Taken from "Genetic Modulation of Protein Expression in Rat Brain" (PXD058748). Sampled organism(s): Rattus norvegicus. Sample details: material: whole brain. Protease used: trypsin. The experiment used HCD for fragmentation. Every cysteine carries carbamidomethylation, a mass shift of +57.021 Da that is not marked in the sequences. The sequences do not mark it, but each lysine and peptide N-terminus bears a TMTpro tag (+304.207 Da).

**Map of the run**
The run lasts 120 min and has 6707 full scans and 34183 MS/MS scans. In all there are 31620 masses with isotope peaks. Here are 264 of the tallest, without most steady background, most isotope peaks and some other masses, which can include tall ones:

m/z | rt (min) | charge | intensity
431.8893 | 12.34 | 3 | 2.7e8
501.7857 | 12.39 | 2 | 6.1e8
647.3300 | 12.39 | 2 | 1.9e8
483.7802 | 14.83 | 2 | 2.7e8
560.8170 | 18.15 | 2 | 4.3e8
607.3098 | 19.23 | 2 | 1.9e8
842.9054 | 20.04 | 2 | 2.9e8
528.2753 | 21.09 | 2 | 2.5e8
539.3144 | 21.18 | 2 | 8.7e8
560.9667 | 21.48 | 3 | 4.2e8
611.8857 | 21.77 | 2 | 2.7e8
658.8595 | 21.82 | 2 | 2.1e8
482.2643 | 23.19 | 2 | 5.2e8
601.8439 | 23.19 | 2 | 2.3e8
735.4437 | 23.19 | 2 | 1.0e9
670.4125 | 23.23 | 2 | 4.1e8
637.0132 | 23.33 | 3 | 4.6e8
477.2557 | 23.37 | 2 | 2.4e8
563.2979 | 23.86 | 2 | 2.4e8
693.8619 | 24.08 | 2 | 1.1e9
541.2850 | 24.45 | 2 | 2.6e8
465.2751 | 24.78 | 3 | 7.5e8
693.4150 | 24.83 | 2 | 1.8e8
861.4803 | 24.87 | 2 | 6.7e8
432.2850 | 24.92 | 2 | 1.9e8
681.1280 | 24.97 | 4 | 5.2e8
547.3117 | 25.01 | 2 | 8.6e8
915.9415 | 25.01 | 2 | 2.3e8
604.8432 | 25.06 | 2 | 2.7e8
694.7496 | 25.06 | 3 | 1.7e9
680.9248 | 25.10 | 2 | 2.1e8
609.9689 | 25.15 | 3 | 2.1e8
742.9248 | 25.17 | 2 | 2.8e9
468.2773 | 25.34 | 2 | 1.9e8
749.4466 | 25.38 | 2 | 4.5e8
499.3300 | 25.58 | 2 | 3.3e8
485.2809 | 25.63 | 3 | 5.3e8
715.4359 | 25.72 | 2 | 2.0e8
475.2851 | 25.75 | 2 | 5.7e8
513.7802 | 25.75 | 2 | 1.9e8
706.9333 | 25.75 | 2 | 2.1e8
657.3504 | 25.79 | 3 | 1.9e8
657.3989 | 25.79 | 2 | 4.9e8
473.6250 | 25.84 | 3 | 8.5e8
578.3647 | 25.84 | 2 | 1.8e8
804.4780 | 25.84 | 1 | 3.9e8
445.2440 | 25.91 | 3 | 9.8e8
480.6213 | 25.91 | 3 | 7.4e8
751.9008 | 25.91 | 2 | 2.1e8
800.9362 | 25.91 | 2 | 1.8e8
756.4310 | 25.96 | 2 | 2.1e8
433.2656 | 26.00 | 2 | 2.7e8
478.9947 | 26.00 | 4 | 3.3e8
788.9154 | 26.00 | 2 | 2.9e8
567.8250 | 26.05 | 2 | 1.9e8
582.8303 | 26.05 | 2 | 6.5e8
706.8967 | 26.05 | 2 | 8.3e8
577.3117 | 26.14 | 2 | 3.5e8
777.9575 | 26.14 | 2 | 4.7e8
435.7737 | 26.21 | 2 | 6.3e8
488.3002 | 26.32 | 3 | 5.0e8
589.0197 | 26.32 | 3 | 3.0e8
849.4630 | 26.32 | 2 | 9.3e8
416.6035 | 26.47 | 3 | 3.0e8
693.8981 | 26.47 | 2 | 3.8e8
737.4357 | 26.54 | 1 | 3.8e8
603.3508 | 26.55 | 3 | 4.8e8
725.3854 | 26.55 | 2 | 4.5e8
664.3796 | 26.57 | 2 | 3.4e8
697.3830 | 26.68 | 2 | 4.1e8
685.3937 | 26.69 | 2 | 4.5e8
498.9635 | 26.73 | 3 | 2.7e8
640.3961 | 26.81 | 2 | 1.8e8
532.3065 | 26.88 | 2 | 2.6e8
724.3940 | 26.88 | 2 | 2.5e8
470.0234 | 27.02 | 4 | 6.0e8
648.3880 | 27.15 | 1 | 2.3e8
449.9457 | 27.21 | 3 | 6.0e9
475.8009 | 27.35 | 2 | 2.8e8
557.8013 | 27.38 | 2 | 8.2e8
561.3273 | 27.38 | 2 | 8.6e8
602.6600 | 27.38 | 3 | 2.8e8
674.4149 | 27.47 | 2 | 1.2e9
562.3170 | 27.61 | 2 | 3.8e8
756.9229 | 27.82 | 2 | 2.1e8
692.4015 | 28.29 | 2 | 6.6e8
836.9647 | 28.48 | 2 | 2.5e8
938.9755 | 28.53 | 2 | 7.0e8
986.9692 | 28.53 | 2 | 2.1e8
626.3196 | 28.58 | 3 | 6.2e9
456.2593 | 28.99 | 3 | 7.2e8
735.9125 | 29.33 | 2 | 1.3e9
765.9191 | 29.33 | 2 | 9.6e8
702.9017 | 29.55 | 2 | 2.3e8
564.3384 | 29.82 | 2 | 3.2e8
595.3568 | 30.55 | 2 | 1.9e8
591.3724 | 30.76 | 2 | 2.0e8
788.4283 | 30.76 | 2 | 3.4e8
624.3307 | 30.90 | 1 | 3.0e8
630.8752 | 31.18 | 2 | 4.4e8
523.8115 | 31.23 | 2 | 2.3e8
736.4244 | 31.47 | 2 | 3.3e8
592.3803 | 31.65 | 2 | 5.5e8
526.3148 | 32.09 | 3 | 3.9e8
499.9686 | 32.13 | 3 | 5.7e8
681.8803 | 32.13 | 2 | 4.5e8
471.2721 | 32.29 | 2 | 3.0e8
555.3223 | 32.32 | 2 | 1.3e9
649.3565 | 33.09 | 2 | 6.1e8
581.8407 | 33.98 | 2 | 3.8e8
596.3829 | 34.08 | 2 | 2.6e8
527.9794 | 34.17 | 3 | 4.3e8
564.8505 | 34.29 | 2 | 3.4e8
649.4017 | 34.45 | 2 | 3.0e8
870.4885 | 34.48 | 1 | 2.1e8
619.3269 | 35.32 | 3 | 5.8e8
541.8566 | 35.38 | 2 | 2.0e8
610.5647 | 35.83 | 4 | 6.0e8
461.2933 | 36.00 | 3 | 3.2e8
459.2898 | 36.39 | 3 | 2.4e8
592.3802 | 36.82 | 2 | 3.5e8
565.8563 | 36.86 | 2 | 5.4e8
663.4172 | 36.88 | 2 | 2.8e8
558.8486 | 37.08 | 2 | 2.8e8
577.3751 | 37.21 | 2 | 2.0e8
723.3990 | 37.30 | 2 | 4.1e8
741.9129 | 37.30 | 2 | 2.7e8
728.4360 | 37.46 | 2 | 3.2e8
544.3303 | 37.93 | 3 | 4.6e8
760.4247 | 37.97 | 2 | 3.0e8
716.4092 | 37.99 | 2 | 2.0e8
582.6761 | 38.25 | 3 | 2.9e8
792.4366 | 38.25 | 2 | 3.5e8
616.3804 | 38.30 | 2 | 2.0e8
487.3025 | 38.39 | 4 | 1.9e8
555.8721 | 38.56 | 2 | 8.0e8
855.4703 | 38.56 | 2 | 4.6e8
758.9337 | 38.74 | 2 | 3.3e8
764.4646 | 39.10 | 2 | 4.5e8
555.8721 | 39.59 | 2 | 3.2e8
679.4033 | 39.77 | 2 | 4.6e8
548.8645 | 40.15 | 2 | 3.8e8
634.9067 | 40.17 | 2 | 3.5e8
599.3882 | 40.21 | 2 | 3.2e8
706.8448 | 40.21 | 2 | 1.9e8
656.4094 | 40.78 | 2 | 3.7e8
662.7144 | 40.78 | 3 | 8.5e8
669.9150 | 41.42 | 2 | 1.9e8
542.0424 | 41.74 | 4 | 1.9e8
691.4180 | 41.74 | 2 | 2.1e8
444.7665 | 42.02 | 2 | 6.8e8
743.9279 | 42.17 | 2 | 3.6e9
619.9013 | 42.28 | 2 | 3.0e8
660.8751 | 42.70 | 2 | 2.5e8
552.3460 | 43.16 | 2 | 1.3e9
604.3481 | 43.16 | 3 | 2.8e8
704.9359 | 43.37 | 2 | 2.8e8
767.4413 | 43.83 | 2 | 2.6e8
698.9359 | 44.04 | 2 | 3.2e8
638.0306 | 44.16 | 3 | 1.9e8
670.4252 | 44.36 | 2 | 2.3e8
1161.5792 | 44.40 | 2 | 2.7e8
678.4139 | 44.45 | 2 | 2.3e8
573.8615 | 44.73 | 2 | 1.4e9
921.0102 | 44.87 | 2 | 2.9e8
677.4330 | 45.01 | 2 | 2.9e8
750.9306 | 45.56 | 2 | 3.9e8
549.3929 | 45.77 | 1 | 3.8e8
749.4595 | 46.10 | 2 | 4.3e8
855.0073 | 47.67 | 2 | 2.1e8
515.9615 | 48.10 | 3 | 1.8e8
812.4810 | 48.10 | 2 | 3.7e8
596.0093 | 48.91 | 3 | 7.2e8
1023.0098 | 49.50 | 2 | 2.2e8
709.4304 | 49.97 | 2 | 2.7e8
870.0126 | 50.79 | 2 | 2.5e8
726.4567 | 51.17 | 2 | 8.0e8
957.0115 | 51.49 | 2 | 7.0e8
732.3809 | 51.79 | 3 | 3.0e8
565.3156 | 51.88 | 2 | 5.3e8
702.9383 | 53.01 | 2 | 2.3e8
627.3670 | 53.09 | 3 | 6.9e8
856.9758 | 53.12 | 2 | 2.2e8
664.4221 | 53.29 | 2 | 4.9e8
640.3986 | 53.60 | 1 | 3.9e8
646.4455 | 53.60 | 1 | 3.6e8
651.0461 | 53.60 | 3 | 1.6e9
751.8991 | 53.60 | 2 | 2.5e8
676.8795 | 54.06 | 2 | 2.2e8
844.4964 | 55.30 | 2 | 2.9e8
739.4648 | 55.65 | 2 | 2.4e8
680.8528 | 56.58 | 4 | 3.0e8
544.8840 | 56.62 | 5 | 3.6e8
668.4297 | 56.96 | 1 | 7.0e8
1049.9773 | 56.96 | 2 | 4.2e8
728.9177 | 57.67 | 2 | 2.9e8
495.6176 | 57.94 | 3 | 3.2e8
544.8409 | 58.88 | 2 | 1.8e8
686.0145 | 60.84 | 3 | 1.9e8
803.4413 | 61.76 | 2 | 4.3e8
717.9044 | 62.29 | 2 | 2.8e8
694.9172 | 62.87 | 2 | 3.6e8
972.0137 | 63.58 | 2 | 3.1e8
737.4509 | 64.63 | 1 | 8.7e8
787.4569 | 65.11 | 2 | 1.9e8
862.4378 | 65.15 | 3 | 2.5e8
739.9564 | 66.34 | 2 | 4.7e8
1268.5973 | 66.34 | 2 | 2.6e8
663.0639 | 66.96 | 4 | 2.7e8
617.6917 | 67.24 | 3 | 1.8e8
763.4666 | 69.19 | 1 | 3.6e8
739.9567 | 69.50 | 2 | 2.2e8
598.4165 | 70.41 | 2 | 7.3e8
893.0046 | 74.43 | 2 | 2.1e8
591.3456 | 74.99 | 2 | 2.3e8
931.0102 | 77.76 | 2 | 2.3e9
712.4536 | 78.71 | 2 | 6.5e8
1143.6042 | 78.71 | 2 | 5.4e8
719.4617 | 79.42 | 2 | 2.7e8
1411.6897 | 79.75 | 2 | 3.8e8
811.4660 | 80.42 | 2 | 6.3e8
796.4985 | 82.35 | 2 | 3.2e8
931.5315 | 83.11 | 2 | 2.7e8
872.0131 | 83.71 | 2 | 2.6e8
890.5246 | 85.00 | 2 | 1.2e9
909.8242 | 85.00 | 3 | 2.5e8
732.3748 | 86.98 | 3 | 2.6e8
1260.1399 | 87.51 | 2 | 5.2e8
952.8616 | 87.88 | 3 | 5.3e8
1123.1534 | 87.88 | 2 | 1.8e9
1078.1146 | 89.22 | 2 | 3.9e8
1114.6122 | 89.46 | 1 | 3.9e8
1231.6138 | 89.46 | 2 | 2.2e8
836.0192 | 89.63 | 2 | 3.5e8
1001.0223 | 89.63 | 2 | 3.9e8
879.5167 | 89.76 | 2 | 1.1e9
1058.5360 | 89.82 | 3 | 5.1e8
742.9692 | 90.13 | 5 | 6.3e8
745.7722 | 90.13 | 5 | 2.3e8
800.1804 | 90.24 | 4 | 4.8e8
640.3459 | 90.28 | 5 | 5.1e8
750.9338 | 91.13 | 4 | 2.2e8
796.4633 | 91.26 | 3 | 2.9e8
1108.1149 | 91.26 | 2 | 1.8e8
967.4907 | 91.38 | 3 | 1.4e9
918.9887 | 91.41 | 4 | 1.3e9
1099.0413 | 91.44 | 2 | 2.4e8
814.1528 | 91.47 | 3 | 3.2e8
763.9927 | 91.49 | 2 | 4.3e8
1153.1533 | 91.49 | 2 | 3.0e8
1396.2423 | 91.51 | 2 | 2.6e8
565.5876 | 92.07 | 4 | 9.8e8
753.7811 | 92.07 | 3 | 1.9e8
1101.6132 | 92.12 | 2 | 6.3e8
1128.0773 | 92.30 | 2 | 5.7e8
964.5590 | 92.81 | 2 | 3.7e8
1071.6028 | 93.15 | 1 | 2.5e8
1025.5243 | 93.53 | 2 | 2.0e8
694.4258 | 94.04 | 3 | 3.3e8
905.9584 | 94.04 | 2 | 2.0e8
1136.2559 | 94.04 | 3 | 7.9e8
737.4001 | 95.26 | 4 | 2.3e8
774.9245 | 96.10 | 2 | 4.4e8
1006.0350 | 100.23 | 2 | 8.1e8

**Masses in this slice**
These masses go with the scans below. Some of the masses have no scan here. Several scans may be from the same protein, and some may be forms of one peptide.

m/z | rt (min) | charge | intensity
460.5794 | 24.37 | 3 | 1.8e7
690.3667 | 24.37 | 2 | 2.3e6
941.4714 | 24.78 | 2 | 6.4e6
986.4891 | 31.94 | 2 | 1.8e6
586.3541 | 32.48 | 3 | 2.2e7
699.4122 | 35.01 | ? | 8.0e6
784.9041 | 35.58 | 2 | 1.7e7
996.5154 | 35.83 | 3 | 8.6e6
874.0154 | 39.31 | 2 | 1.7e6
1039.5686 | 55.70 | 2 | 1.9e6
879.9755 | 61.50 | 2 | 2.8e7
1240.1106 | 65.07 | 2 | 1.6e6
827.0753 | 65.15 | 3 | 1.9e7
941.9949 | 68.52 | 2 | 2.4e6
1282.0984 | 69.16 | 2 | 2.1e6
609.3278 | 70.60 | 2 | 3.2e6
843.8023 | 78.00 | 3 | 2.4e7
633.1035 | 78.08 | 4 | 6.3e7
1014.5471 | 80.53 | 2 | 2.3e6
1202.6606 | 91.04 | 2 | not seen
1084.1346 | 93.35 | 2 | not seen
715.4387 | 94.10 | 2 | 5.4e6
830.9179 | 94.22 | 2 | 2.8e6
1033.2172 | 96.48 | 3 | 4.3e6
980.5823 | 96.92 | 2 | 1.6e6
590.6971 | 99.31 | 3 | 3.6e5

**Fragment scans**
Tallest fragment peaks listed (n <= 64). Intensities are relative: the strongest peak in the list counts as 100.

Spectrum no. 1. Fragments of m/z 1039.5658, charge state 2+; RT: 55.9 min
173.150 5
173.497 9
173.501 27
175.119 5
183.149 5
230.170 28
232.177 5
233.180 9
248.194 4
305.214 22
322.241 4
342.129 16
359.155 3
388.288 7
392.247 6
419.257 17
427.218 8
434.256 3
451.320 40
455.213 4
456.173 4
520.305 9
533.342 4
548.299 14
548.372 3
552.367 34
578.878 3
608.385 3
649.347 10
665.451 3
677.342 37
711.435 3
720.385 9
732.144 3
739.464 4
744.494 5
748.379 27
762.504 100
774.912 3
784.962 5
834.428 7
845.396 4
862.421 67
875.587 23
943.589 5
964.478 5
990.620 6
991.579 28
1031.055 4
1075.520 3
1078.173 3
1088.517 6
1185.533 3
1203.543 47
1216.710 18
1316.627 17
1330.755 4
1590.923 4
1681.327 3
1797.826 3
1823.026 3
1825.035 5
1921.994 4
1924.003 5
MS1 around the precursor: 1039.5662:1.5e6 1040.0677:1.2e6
Candidate sequences:
1. NEEANPEDIPLTK: 99%
From: Protocadherin 7 (Pcdh7, A0A8I6AB03)
Matched peaks: 762.50 = y4, 862.42 = b5, 1203.54 = b8, 451.32 = y1, 677.34 = b3, 552.37 = y2, 748.38 = b4, 875.59 = y5, 305.21 = tag ion, 1216.71 = y8, 419.26 = b1, 1316.63 = b9, 342.13 = PED internal, 548.30 = b2, 649.35 = a3, 720.39 = a4, 520.31 = a2, 834.43 = a5, 1088.52 = b7, 990.62 = y6, 744.49 = y4-18, 1330.76 = y9, 845.40 = b5-17, 455.21 = PEDI internal, 456.17 = NPED internal, 1031.06 = precursor-17^2+, 665.45 = y3, 1185.53 = b8-18

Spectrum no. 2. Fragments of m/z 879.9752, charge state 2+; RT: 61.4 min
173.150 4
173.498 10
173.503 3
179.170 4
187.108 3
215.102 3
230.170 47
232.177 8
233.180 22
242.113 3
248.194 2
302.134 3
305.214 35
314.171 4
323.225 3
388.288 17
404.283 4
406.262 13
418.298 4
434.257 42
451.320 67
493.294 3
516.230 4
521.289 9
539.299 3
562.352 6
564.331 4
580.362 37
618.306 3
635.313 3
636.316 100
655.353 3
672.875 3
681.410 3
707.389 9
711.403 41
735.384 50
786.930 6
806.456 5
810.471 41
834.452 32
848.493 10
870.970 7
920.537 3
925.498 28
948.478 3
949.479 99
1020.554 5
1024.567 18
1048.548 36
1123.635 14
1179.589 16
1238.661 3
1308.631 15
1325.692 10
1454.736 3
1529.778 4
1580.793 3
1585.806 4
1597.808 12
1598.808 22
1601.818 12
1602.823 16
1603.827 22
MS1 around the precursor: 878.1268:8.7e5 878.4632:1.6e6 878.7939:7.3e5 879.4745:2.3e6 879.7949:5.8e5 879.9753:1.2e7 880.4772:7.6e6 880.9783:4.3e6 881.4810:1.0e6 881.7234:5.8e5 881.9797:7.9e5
Candidate sequences:
1. ESDVVDVMEK: 99%
From: Sorbin and SH3 domain-containing protein 2 (Sorbs2, O35413)
Matched peaks: 636.32 = b3, 949.48 = b6, 451.32 = y1, 735.38 = b4, 434.26 = b1, 810.47 = y4, 711.40 = y3, 580.36 = y2, 1048.55 = b7, 305.21 = tag ion, 834.45 = b5, 925.50 = y5, 1024.57 = y6, 1179.59 = b8, 1308.63 = b9, 1123.64 = y7, 406.26 = a1, 1325.69 = y9, 707.39 = a4, 521.29 = b2, 870.97 = precursor-18^2+, 562.35 = y2-18, 1020.55 = a7, 806.46 = a5, 314.17 = DVV internal, 302.13 = SDV internal, 215.10 = DV internal, 187.11 = DV-28 internal, 1238.66 = y8, 493.29 = a2, 618.31 = b3-18

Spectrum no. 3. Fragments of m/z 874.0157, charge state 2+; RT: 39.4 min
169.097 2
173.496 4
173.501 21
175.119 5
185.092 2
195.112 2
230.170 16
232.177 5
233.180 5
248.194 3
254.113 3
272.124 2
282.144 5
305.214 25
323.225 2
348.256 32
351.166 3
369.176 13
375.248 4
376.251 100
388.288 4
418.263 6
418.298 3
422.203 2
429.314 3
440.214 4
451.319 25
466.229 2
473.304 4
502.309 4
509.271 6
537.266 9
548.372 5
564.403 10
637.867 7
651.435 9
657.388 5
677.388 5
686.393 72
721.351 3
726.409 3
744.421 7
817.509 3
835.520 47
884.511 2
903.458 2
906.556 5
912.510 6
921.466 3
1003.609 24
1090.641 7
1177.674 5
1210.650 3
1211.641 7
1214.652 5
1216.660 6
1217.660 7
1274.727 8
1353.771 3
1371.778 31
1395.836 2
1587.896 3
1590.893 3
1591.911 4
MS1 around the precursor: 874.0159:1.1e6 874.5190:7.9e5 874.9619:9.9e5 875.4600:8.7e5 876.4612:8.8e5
Candidate sequences:
1. APPSSPAPSSLK: 99%
From: SURP and G-patch domain-containing protein 1 (Sugp1, Q68FU8)
Matched peaks: 376.25 = b1, 686.39 = y11^2+, 835.52 = y5, 348.26 = a1, 1371.78 = y11, 451.32 = y1, 305.21 = tag ion, 1003.61 = y7, 369.18 = PPSS internal, 564.40 = y2, 537.27 = PPSSPA internal, 651.44 = y3, 1274.73 = y10, 637.87 = y10^2+, 1090.64 = y8, 744.42 = b5, 912.51 = b7, 906.56 = y6, 677.39 = y11-18^2+, 1177.67 = y9, 282.14 = PPS internal, 657.39 = b4, 473.30 = b2, 502.31 = y7^2+, 440.21 = PSSPA internal, 254.11 = PSS-18 internal, 1353.77 = y11-18, 726.41 = b5-18, 817.51 = y5-18, 272.12 = PSS internal, 884.51 = a7, 195.11 = PP internal, 185.09 = PS internal, 466.23 = PPSSP internal, 169.10 = PA internal

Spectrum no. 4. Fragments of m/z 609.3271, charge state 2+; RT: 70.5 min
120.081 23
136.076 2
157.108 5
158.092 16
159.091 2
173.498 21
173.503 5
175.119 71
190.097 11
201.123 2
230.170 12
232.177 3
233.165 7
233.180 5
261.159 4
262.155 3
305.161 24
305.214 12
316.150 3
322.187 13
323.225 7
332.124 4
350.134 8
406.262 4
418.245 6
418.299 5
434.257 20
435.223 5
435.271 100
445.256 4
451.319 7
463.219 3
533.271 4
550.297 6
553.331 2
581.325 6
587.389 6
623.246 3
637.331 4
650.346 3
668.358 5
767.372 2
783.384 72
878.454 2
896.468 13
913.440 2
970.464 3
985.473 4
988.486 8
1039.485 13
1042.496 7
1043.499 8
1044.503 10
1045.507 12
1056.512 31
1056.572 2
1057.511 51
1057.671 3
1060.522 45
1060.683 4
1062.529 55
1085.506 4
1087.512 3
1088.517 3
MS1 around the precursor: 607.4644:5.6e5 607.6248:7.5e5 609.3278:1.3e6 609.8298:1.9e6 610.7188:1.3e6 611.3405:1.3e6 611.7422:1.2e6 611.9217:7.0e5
Candidate sequences:
1. EFSDIFR: 90%
From: Vesicle-fusing ATPase (Nsf, Q9QUL6)
Matched peaks: 435.27 = y3, 783.38 = b4, 175.12 = y1, 305.16 = y2-17, 120.08 = F immonium, 434.26 = b1, 158.09 = y1-17, 322.19 = y2, 896.47 = b5, 305.21 = tag ion, 350.13 = FSD internal, 233.17 = IF-28 internal, 550.30 = y4, 418.25 = y3-17, 581.33 = b2, 668.36 = b3, 157.11 = y1-18, 533.27 = y4-17, 332.12 = FSD-18 internal, 406.26 = a1, 637.33 = y5, 261.16 = IF internal, 463.22 = FSDI internal, 316.15 = SDI internal, 650.35 = b3-18, 767.37 = y6-17, 553.33 = a2, 878.45 = b5-18

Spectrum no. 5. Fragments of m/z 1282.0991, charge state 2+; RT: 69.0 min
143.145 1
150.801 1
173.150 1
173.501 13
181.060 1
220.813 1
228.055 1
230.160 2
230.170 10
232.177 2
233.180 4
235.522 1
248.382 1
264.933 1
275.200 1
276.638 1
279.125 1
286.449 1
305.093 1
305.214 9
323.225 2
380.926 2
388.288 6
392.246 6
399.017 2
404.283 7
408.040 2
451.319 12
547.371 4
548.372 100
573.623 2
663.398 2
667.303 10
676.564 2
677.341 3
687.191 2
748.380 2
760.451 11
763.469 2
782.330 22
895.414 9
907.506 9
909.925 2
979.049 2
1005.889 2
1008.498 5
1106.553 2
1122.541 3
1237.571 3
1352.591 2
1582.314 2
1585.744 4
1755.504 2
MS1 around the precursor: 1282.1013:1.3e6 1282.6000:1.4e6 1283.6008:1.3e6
Candidate sequences:
1. SCDDLLNDDCGSFPDPK: 99%
From: Sorbin and SH3 domain-containing protein 2 (Sorbs2, O35413)
Matched peaks: 548.37 = y2, 782.33 = b4, 451.32 = y1, 760.45 = y4, 667.30 = b3, 305.21 = tag ion, 895.41 = b5, 392.25 = b1, 1008.50 = b6, 1122.54 = b7, 1237.57 = b8, 1352.59 = b9, 663.40 = y3, 305.09 = CGS internal

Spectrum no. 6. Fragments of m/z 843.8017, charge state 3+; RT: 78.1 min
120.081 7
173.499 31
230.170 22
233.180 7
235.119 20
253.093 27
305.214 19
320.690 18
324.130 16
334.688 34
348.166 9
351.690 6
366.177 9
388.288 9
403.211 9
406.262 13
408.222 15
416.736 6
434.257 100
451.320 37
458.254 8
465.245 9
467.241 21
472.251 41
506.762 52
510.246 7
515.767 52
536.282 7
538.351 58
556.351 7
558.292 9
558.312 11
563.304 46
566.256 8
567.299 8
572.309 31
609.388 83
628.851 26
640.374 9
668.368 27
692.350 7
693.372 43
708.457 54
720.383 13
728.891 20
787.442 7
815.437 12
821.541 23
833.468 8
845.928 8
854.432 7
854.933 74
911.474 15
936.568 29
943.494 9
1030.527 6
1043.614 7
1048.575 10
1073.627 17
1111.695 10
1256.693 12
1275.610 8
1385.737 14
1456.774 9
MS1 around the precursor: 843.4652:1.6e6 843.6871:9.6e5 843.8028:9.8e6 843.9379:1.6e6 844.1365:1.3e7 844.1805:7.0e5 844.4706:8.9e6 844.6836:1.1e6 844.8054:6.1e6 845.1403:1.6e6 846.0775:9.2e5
Candidate sequences:
1. EPHFQSLLEAHDIVASK: 99%
From: Protein associated with LIN7 2, MAGUK p55 family member (Pals2, A0A0G2K4N7)
Matched peaks: 434.26 = b1, 609.39 = y3, 854.93 = b12^2+, 538.35 = y2, 708.46 = y4, 506.76 = b6-18^2+, 515.77 = b6^2+, 563.30 = b7-18^2+, 693.37 = b9^2+, 472.25 = b5^2+, 451.32 = y1, 334.69 = b3^2+, 572.31 = b7^2+, 936.57 = y6, 668.37 = b3, 253.09 = HD internal, 628.85 = b8^2+, 821.54 = y5, 235.12 = PH internal, 728.89 = b10^2+, 305.21 = tag ion, 1073.63 = y7, 324.13 = AHD internal, 911.47 = b13^2+, 408.22 = b4^2+, 1385.74 = b9, 406.26 = a1, 720.38 = b10-17^2+, 815.44 = b4, 1256.69 = b8, 1048.58 = y16^2+, 465.25 = HDIV internal, 1456.77 = b10, 366.18 = HDI internal, 943.49 = b5, 640.37 = a3, 845.93 = b12-18^2+, 510.25 = PHFQ internal, 787.44 = a4, 120.08 = F immonium, 1030.53 = b6

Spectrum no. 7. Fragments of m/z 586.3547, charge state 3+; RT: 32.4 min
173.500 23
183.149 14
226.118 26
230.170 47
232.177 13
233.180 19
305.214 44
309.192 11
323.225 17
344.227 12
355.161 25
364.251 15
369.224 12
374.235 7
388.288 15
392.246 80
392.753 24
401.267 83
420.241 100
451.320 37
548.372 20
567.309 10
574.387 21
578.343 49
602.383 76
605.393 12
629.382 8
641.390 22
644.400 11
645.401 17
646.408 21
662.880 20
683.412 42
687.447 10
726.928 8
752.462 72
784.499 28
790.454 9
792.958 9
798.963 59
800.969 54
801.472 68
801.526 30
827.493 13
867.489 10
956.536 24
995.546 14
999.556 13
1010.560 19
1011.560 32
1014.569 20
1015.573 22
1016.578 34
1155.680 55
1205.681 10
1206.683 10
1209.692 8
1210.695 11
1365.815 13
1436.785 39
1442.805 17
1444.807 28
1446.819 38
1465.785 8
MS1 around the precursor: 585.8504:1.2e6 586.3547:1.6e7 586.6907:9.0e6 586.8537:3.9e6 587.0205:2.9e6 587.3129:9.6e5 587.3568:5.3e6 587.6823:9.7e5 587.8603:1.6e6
Candidate sequences:
1. SPLPQEPPRK: 98%
From: Alpha-1-inhibitor 3 (A1i3, P14046)
Matched peaks: 401.27 = y4^2+, 392.25 = b1, 602.38 = b3, 1155.68 = y7, 578.34 = y7^2+, 305.21 = tag ion, 683.41 = y9^2+, 451.32 = y1, 801.53 = y4, 784.50 = y4-17, 355.16 = PQE internal, 392.75 = y4-17^2+, 956.54 = b6, 574.39 = a3, 364.25 = a1, 1365.82 = y9, 827.49 = b5, 344.23 = y3-17^2+, 687.45 = y3-17

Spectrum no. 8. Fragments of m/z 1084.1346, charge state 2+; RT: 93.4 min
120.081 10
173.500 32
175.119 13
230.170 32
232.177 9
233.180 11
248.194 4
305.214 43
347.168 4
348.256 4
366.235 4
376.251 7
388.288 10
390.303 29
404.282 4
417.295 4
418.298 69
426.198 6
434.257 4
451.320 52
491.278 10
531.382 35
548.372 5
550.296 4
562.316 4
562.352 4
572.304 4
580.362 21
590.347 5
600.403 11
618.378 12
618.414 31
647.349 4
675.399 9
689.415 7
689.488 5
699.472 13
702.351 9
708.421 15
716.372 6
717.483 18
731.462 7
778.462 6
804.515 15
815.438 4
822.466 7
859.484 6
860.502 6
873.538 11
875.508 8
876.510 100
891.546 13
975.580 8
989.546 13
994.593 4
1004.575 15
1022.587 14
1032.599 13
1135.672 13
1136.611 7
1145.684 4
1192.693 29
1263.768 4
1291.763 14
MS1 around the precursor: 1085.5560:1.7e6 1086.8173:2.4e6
Candidate sequences:
1. IISVSSMLGVPAQEK: 99%
From: Thiamine-triphosphatase (Thtpa, Q8CGV7)
Matched peaks: 876.51 = y5, 418.30 = b1, 451.32 = y1, 305.21 = tag ion, 531.38 = b2, 618.41 = b3, 1192.69 = b9, 390.30 = a1, 580.36 = y2, 717.48 = b4, 804.52 = b5, 708.42 = y3, 1004.58 = b7-18, 1022.59 = b7, 1291.76 = b10, 891.55 = b6, 1135.67 = b8, 699.47 = b4-18, 1032.60 = y7, 600.40 = b3-18, 873.54 = b6-18, 975.58 = y6, 426.20 = PAQE internal, 859.48 = y5-17, 689.49 = a4, 994.59 = a7, 562.35 = y2-18, 1263.77 = a10, 1145.68 = y8

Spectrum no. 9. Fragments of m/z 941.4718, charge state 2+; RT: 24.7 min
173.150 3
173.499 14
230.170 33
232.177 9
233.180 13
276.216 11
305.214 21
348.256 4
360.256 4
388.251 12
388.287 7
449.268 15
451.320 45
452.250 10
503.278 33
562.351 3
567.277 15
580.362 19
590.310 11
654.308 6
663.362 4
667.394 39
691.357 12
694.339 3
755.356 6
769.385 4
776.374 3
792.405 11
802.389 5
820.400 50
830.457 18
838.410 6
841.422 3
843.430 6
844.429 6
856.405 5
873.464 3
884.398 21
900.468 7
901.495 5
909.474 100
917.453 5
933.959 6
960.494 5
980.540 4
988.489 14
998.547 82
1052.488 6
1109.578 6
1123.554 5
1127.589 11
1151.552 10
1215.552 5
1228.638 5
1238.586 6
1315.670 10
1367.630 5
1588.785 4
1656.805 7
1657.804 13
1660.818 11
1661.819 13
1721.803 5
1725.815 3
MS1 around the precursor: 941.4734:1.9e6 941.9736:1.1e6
Candidate sequences:
1. M[Oxidation]DSTEPAYSEK: 99%
From: Elongation factor 1-alpha 2 (Eef1a2, P62632)
Matched peaks: 909.47 = precursor-64^2+, 998.55 = y6, 820.40 = b5-64, 451.32 = y1, 667.39 = y3, 503.28 = b2-64, 884.40 = b5, 305.21 = tag ion, 580.36 = y2, 830.46 = y4, 567.28 = b2, 988.49 = b7-64, 691.36 = b4-64, 1127.59 = y7, 590.31 = b3-64, 1315.67 = y9, 1151.55 = b8-64, 452.25 = b1, 1052.49 = b7, 755.36 = b4, 1109.58 = y7-18, 654.31 = b3, 1238.59 = b9-64, 1228.64 = y8, 1215.55 = b8, 856.41 = a5, 901.50 = y5, 917.45 = b6-64, 1367.63 = b10-64, 980.54 = y6-18, 562.35 = y2-18

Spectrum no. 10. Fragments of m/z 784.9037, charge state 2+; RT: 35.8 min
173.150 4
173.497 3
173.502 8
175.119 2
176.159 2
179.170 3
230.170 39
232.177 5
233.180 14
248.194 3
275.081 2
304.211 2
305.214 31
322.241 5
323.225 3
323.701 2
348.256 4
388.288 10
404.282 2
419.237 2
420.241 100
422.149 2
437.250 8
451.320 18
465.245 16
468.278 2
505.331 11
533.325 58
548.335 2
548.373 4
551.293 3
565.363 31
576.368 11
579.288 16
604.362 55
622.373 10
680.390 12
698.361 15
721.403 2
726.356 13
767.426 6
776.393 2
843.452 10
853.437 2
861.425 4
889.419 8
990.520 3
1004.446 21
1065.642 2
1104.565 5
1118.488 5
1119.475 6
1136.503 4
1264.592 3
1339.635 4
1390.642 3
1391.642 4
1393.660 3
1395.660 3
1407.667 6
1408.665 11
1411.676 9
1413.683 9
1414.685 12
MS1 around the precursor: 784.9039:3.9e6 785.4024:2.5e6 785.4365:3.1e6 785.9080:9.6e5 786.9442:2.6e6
Candidate sequences:
1. CNFYDNK: 99%
From: Carboxypeptidase (Ctsa, A6JXC2)
Matched peaks: 305.21 = tag ion, 565.36 = y2, 1004.45 = b5, 451.32 = y1, 579.29 = b2, 465.25 = b1, 698.36 = a3, 726.36 = b3, 680.39 = y3, 843.45 = y4, 889.42 = b4, 437.25 = a1, 1104.57 = y6, 1118.49 = b6, 861.43 = a4, 990.52 = y5, 551.29 = a2, 776.39 = precursor-17^2+, 548.34 = y2-17

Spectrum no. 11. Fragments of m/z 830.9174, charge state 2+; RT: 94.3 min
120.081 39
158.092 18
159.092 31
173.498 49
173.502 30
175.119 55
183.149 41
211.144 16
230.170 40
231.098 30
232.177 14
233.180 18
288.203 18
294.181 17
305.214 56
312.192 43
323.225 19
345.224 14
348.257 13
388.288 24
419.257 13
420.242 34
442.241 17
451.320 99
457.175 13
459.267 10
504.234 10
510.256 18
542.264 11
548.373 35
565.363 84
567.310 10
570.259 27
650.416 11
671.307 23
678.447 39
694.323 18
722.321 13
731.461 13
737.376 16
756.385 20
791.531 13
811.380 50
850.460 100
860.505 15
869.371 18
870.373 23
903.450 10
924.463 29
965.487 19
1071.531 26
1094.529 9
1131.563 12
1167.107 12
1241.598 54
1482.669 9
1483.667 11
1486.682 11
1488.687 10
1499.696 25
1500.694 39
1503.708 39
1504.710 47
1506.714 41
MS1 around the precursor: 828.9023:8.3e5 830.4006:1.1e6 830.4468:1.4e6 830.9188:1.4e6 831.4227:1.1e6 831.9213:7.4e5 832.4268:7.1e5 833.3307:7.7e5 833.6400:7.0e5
Candidate sequences:
1. DFEDIFMNGLR: 99%
From: Interferon-induced, double-stranded RNA-activated protein kinase (Eif2ak2, Q63184)
Matched peaks: 850.46 = y7, 305.21 = tag ion, 175.12 = y1, 1241.60 = y10, 811.38 = b4, 120.08 = F immonium, 420.24 = b1, 924.46 = b5, 1071.53 = b6, 965.49 = y8, 288.20 = y2, 158.09 = y1-17, 442.24 = y4-17, 737.38 = y6, 345.22 = y3, 459.27 = y4, 567.31 = b2, 1094.53 = y9

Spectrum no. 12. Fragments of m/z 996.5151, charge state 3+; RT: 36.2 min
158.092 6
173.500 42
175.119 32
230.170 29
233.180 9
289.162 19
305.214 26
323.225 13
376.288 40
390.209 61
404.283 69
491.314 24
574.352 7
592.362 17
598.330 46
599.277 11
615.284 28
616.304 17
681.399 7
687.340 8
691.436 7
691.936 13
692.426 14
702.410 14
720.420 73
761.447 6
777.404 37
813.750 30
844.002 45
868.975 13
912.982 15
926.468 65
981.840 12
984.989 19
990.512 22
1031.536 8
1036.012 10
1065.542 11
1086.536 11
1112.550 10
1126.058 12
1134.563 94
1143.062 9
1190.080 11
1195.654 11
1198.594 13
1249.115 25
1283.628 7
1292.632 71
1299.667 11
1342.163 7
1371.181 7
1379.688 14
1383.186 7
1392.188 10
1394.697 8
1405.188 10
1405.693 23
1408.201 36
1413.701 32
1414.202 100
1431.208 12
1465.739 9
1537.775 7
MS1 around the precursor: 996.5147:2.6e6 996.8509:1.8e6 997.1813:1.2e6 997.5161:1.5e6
Candidate sequences:
1. VSTQPTTGTQEASAELRPAAAPESGAR: 90%
From: NADH:ubiquinone oxidoreductase subunit V3 (Ndufv3, G3V644)
Matched peaks: 1134.56 = y23^2+, 720.42 = b4, 1292.63 = y26^2+, 404.28 = b1, 926.47 = y10, 390.21 = y4, 598.33 = y12^2+, 376.29 = a1, 777.40 = y16^2+, 175.12 = y1, 305.21 = tag ion, 1249.12 = y25^2+, 491.31 = b2, 990.51 = precursor-18^3+, 984.99 = y20^2+, 616.30 = y6, 592.36 = b3, 692.43 = a4, 702.41 = b4-18, 1198.59 = y24^2+, 1126.06 = y23-17^2+, 1065.54 = y11-17, 1190.08 = y24-17^2+, 1195.65 = y12, 1299.67 = b23^2+, 599.28 = y6-17, 1465.74 = y15-17, 687.34 = y7, 1031.54 = b17^2+, 574.35 = b3-18, 1283.63 = y26-18^2+, 158.09 = y1-17

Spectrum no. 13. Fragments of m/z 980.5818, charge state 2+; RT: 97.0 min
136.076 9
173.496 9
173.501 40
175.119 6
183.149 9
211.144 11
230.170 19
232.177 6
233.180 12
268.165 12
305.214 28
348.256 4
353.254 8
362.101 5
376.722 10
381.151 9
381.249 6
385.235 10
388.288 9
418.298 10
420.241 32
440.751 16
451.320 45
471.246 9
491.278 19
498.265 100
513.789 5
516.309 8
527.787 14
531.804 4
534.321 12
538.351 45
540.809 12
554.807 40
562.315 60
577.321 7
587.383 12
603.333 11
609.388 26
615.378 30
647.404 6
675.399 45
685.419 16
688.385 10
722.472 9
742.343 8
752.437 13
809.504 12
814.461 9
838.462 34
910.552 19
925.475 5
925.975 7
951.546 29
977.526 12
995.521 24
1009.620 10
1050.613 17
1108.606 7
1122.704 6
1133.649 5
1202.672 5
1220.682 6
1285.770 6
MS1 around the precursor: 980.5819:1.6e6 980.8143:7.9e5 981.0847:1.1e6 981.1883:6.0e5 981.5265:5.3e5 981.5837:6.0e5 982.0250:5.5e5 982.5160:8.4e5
Candidate sequences:
1. DAAIYLVTSLASK: 99%
From: Exportin-2 (Cse1l, A0ABK0L107)
Matched peaks: 562.32 = b3, 451.32 = y1, 538.35 = y2, 675.40 = b4, 838.46 = b5, 420.24 = b1, 951.55 = b6, 305.21 = tag ion, 609.39 = y3, 491.28 = b2, 910.55 = y6, 1050.61 = b7, 809.50 = y5, 534.32 = a3, 1009.62 = y7, 722.47 = y4, 136.08 = Y immonium, 1122.70 = y8, 1285.77 = y9, 1220.68 = b9-18, 647.40 = a4, 1133.65 = b8-18

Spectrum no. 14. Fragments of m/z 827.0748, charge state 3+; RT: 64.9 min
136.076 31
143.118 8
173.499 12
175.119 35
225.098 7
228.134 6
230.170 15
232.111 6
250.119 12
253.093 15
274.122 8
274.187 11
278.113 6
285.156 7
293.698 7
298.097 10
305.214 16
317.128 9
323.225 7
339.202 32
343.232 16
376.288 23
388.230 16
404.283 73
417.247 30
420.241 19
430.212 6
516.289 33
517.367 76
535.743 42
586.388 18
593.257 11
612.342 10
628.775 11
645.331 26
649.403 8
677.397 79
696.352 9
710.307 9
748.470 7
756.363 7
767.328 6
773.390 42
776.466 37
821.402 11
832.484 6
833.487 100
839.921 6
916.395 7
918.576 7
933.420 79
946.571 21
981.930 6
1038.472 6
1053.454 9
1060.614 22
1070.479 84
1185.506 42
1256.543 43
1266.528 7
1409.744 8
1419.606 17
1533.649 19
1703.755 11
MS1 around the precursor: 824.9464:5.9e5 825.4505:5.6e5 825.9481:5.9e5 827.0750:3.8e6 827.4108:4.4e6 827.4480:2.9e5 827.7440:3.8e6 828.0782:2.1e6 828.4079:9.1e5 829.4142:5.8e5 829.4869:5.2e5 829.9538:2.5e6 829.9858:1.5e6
Candidate sequences:
1. VICVGLNYADHCQEQNVR: 99%
From: Oxaloacetate tautomerase Fahd2a, mitochondrial (Fahd2a, B2RYW9)
Matched peaks: 833.49 = b5, 1070.48 = y8, 677.40 = b3, 933.42 = y7, 517.37 = b2, 404.28 = b1, 1256.54 = y10, 535.74 = y8^2+, 773.39 = y6, 1185.51 = y9, 776.47 = b4, 175.12 = y1, 516.29 = y4, 136.08 = Y immonium, 645.33 = y5, 376.29 = a1, 1060.61 = b7, 946.57 = b6, 1533.65 = y12, 1419.61 = y11, 305.21 = tag ion, 388.23 = y3, 253.09 = DH internal, 250.12 = NY-28 internal, 1703.76 = y14, 593.26 = y9^2+, 821.40 = precursor-17^3+, 274.19 = y2, 628.78 = y10^2+, 298.10 = HC internal, 317.13 = CVG internal, 710.31 = y11^2+, 1053.45 = y8-17, 649.40 = a3, 1409.74 = b10, 274.12 = IC internal, 225.10 = DH-28 internal, 748.47 = a4, 756.36 = y6-17, 916.40 = y7-17, 285.16 = GLN internal, 918.58 = a6, 278.11 = NY internal, 430.21 = ICVG internal, 767.33 = y12^2+, 228.13 = LN internal, 1038.47 = y17^2+, 981.93 = y16^2+

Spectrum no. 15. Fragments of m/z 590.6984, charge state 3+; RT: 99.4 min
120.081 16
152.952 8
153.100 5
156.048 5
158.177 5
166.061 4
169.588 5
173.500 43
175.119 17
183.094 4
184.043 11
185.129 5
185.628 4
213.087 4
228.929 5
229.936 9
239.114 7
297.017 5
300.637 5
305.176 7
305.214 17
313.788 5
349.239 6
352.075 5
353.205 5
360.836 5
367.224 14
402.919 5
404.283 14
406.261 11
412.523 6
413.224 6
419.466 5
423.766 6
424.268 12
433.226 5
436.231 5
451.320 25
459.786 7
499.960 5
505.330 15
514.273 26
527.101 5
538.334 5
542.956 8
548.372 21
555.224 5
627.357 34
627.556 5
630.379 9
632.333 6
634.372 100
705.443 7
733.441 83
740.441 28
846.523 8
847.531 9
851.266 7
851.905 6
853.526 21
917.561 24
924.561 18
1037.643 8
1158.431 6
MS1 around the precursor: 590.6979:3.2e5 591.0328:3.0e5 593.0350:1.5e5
Candidate sequences:
1. TVEVLALILTHTR: 99%
From: SNF2 histone linker PHD RING helicase (Shprh, A0A8I6A1C4)
Matched peaks: 634.37 = b3, 733.44 = b4, 627.36 = y5, 740.44 = y6, 514.27 = y4, 917.56 = b6, 853.53 = y7, 924.56 = y8, 305.21 = tag ion, 175.12 = y1, 505.33 = b2, 406.26 = b1, 846.52 = b5, 1037.64 = y9, 239.11 = TH internal, 305.18 = y5-18^2+, 705.44 = a4, 413.22 = y3, 185.13 = LA internal

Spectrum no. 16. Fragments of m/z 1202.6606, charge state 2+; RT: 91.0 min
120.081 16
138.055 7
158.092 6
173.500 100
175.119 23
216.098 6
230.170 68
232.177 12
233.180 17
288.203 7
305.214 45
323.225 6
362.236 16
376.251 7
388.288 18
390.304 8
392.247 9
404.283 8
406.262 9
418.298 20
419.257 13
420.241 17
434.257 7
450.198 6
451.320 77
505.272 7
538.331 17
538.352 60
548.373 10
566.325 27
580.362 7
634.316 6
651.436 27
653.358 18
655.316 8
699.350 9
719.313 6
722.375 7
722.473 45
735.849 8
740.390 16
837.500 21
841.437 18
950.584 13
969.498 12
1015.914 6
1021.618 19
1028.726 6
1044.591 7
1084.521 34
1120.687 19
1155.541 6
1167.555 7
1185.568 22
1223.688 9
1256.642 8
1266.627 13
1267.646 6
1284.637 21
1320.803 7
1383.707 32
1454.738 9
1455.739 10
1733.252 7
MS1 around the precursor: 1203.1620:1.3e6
Candidate sequences:
1. GGFSSTQDTVVALDALSK: 99%
From: Alpha-1-inhibitor 3 (A1i3, P14046) (or a close relative)
Matched peaks: 451.32 = y1, 538.35 = y2, 722.47 = y4, 305.21 = tag ion, 1084.52 = b8, 1383.71 = b11, 651.44 = y3, 566.33 = b3, 1185.57 = b9, 1284.64 = b10, 837.50 = y5, 1021.62 = y7, 1120.69 = y8, 841.44 = b6, 653.36 = b4, 538.33 = a3, 362.24 = b1, 120.08 = F immonium, 740.39 = b5, 1266.63 = b10-18, 950.58 = y6, 419.26 = b2, 969.50 = b7, 1455.74 = b12 13C, 1454.74 = b12, 1256.64 = a10, 1320.80 = y10, 722.38 = b5-18, 1167.56 = b9-18

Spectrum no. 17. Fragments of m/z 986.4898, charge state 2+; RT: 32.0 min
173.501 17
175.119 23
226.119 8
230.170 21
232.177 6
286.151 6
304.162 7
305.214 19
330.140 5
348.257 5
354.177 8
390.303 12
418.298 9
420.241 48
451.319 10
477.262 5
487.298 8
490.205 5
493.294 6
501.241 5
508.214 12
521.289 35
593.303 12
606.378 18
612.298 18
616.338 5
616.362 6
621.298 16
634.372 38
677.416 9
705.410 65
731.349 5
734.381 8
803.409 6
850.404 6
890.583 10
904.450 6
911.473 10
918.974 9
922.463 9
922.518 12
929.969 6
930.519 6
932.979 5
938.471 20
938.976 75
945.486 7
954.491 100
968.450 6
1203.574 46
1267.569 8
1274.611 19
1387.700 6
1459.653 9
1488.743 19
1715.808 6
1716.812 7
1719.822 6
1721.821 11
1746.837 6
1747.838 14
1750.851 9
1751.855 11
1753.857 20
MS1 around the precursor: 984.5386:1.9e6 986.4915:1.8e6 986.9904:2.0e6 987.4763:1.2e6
Candidate sequences:
1. DTIAPQQSYVNM[Oxidation]ER: 99%
From: Protein associated with LIN7 2, MAGUK p55 family member (Pals2, A0A0G2K4N7)
Matched peaks: 954.49 = precursor-64^2+, 705.41 = b4, 420.24 = b1, 1203.57 = y10-64, 634.37 = b3, 521.29 = b2, 175.12 = y1, 1274.61 = y11-64, 1488.74 = y13-64, 305.21 = tag ion, 606.38 = a3, 677.42 = a4, 1267.57 = y10, 354.18 = PQQ internal, 304.16 = y2, 1387.70 = y12-64, 850.40 = y7-64, 930.52 = b6, 286.15 = y2-18, 616.36 = b3-18, 493.29 = a2, 501.24 = y4-64

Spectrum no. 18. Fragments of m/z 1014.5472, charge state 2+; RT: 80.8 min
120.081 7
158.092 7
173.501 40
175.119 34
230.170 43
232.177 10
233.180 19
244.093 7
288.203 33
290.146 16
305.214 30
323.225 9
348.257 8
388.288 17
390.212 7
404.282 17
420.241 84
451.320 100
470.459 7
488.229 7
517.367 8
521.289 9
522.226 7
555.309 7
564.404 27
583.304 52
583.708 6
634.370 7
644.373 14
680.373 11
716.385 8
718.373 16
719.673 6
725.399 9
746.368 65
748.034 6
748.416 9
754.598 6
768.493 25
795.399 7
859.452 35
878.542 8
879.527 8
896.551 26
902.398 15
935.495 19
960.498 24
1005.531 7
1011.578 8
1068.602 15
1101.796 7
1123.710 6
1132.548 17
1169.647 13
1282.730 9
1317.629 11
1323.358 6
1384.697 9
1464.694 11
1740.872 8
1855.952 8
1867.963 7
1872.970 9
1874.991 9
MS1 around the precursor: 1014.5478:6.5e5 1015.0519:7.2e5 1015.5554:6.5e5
Candidate sequences:
1. DYYLTGDQGFLK: 99%
From: Non-lysosomal glucosylceramidase (Gba2, Q5M868)
Matched peaks: 451.32 = y1, 420.24 = b1, 746.37 = b3, 583.30 = b2, 859.45 = b4, 305.21 = tag ion, 564.40 = y2, 896.55 = y5, 768.49 = y4, 960.50 = b5, 1132.55 = b7, 718.37 = a3, 1068.60 = y7, 1169.65 = y8, 1464.69 = b10, 1317.63 = b9, 1282.73 = y9, 879.53 = y5-17, 1011.58 = y6, 120.08 = F immonium, 244.09 = DQ internal, 555.31 = a2

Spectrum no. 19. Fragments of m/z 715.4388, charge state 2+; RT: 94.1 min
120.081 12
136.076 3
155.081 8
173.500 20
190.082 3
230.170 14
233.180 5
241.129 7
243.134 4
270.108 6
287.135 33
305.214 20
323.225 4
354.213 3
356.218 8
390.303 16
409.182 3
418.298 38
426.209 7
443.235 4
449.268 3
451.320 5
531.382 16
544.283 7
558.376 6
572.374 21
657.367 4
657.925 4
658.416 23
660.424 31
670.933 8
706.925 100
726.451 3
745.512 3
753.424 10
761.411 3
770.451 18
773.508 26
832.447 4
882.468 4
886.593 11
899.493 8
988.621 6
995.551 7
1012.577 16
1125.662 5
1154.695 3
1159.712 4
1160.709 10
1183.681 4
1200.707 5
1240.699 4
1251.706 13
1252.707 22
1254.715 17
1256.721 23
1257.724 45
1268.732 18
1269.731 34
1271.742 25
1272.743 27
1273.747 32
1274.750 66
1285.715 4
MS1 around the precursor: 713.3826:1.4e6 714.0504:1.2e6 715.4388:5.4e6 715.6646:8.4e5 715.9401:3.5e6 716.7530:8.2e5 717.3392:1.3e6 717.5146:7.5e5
Candidate sequences:
1. ILEINGTPIR: 60%
From: LIM domain kinase 1 (Limk1, P53669), if the peptide is right
Matched peaks: 706.93 = precursor-17^2+, 418.30 = b1, 660.42 = b3, 773.51 = b4, 305.21 = tag ion, 770.45 = y7, 531.38 = b2, 390.30 = a1, 1012.58 = y9, 753.42 = y7-17, 899.49 = y8, 356.22 = LEI internal, 995.55 = y9-17, 882.47 = y8-17, 657.37 = y6, 745.51 = a4

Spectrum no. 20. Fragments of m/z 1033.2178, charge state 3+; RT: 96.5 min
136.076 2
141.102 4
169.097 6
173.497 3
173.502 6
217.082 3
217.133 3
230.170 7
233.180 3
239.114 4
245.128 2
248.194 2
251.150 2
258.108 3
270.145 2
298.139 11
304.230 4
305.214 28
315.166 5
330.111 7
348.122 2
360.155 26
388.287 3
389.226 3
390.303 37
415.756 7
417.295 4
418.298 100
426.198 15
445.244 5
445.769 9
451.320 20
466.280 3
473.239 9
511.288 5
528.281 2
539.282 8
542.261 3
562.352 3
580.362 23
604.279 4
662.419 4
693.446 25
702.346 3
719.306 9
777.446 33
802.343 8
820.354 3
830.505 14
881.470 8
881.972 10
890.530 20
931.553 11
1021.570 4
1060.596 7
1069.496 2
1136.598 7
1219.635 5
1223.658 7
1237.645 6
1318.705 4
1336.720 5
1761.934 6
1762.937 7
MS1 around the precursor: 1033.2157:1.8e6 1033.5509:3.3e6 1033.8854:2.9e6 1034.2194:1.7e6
Candidate sequences:
1. IPFDLMDTVPAEQLYETHLEK: 99%
From: Rho GTPase-activating protein 35 (Arhgap35, P81128)
Matched peaks: 418.30 = b1, 390.30 = a1, 777.45 = b4, 305.21 = tag ion, 360.16 = PFD internal, 693.45 = y3, 580.36 = y2, 890.53 = b5, 451.32 = y1, 426.20 = PAEQ internal, 830.51 = y4, 298.14 = PAE internal, 931.55 = y5, 881.97 = y12^2+ 13C, 719.31 = PFDLMD internal, 473.24 = PFDL internal, 881.47 = y12^2+, 539.28 = PAEQL internal, 1136.60 = b7, 1060.60 = y6, 1223.66 = y7, 330.11 = MDT-18 internal, 415.76 = y4^2+, 169.10 = PA internal, 1237.65 = b8, 1336.72 = b9, 1219.64 = b8-18, 1318.71 = b9-18, 662.42 = b3, 604.28 = PFDLM internal, 141.10 = PA-28 internal, 239.11 = TH internal, 1021.57 = b6, 217.13 = PF-28 internal, 217.08 = DT internal, 562.35 = y2-18, 702.35 = PAEQLY internal, 258.11 = EQ internal, 466.28 = y5^2+, 245.13 = PF internal, 136.08 = Y immonium, 251.15 = HL internal, 348.12 = MDT internal

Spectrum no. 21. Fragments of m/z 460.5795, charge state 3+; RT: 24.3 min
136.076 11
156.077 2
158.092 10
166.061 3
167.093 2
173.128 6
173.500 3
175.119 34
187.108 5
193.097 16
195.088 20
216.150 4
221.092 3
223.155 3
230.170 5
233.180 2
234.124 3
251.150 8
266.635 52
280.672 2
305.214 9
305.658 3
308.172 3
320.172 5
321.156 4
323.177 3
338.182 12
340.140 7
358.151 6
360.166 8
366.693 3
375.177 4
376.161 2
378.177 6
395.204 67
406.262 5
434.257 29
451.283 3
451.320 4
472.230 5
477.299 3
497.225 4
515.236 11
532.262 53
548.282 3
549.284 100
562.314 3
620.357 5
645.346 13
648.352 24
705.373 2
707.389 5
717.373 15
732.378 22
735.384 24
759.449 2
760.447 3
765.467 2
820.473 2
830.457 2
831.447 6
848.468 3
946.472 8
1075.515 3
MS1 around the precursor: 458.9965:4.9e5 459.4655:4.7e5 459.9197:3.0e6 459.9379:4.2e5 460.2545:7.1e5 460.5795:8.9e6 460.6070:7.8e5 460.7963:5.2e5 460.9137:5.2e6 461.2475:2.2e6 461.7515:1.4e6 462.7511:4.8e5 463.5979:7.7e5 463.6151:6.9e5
Candidate sequences:
1. EDVSLHGYR: 99%
From: Twinfilin-1 (Twf1, Q5RJR2)
Matched peaks: 549.28 = b2, 395.20 = y3, 532.26 = y4, 266.64 = y4^2+, 175.12 = y1, 434.26 = b1, 648.35 = b3, 735.38 = b4, 732.38 = y6, 195.09 = HG internal, 193.10 = GY-28 internal, 717.37 = b4-18, 645.35 = y5, 338.18 = y2, 515.24 = y4-17, 136.08 = Y immonium, 158.09 = y1-17, 305.21 = tag ion, 946.47 = y8, 251.15 = LH internal, 378.18 = y3-17, 831.45 = y7, 358.15 = HGY internal, 187.11 = VS internal, 707.39 = a4, 620.36 = a3, 320.17 = y2-18, 406.26 = a1, 321.16 = y2-17, 221.09 = GY internal, 223.16 = LH-28 internal, 848.47 = b5, 366.69 = y6^2+, 308.17 = LHG internal, 323.18 = y5^2+, 167.09 = HG-28 internal, 820.47 = a5, 830.46 = b5-18

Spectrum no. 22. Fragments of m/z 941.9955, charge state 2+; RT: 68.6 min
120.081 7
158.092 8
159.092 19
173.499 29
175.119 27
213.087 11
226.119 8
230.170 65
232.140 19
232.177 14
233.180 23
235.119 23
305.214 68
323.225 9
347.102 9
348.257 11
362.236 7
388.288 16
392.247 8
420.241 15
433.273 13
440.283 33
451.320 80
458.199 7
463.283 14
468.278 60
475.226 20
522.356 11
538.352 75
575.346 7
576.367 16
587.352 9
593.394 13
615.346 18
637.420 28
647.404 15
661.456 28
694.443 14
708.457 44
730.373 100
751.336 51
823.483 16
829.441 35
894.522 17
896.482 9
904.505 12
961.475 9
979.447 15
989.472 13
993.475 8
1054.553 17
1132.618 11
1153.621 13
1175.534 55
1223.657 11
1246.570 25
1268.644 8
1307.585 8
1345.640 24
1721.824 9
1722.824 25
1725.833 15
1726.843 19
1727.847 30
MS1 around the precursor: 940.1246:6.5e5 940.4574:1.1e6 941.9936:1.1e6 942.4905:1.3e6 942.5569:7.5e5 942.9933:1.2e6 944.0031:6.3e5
Candidate sequences:
1. YFDVCADAVSK: 99%
From: Ceramide transfer protein (Cert1, D4ACN6)
Matched peaks: 730.37 = b3, 451.32 = y1, 538.35 = y2, 305.21 = tag ion, 468.28 = b1, 1175.53 = b7, 708.46 = y4, 829.44 = b4, 440.28 = a1, 637.42 = y3, 1246.57 = b8, 1345.64 = b9, 615.35 = b2, 894.52 = y6, 1054.55 = y7, 823.48 = y5, 989.47 = b5, 1153.62 = y8, 961.48 = a5, 347.10 = CAD internal, 587.35 = a2, 1268.64 = y9, 120.08 = F immonium
Probably mixed in: GTLAQELDFENEGR, charge 2, m/z 941.97; its peaks: 175.12 = y1, 232.14 = y2, 463.28 = b2, 475.23 = y4, 576.37 = b3, 647.40 = b4, 751.34 = y6, 904.51 = b6, 979.45 = y8, 1132.62 = b8, 1307.59 = y11

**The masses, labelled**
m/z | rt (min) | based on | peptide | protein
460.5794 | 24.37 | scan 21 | EDVSLHGYR | Twf1
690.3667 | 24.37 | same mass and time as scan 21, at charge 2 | EDVSLHGYR | Twf1
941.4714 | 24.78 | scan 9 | M[Oxidation]DSTEPAYSEK | Eef1a2
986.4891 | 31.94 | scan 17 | DTIAPQQSYVNM[Oxidation]ER | Pals2
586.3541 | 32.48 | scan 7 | SPLPQEPPRK | A1i3
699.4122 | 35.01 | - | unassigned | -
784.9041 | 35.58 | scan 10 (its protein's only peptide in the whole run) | CNFYDNK | Ctsa (rests on one peptide)
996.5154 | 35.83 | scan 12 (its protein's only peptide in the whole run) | VSTQPTTGTQEASAELRPAAAPESGAR | Ndufv3 (rests on one peptide)
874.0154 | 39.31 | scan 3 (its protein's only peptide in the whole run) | APPSSPAPSSLK | Sugp1 (rests on one peptide)
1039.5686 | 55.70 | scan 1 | NEEANPEDIPLTK | Pcdh7
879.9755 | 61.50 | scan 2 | ESDVVDVMEK | Sorbs2
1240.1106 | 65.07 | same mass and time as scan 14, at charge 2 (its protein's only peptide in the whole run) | VICVGLNYADHCQEQNVR | Fahd2a (rests on one peptide)
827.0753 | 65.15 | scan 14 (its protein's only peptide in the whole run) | VICVGLNYADHCQEQNVR | Fahd2a (rests on one peptide)
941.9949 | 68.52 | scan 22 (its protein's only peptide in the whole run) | YFDVCADAVSK | Cert1 (rests on one peptide)
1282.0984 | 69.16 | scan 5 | SCDDLLNDDCGSFPDPK | Sorbs2
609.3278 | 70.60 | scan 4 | EFSDIFR | Nsf
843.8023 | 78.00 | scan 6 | EPHFQSLLEAHDIVASK | Pals2
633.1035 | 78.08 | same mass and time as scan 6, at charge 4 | EPHFQSLLEAHDIVASK | Pals2
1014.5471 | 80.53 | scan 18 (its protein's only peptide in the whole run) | DYYLTGDQGFLK | Gba2 (rests on one peptide)
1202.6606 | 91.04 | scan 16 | GGFSSTQDTVVALDALSK | A1i3 (or a close relative)
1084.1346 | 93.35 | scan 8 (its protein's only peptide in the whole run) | IISVSSMLGVPAQEK | Thtpa (rests on one peptide)
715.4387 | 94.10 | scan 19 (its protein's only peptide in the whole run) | ILEINGTPIR (uncertain) | Limk1, if the peptide is right (rests on one peptide)
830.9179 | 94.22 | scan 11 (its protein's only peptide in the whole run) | DFEDIFMNGLR | Eif2ak2 (rests on one peptide)
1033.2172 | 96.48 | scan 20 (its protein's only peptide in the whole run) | IPFDLMDTVPAEQLYETHLEK | Arhgap35 (rests on one peptide)
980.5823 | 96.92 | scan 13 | DAAIYLVTSLASK | Cse1l
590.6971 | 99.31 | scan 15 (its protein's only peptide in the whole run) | TVEVLALILTHTR | Shprh (rests on one peptide)

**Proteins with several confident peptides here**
- Scans 2 and 5: 2 peptides of Sorbin and SH3 domain-containing protein 2 (Sorbs2, O35413). These scans cover residues 478-494 and 1160-1169 of its 1196 residues.
- Scans 6 and 17: 2 peptides of Protein associated with LIN7 2, MAGUK p55 family member (Pals2, A0A0G2K4N7). These scans cover residues 86-102 and 211-224 of its 554 residues.
- Scans 7 and 16: 2 peptides of Alpha-1-inhibitor 3 (A1i3, P14046). These scans cover residues 713-722 and 1249-1266 of its 1477 residues. 1 of the peptides could also come from a close relative.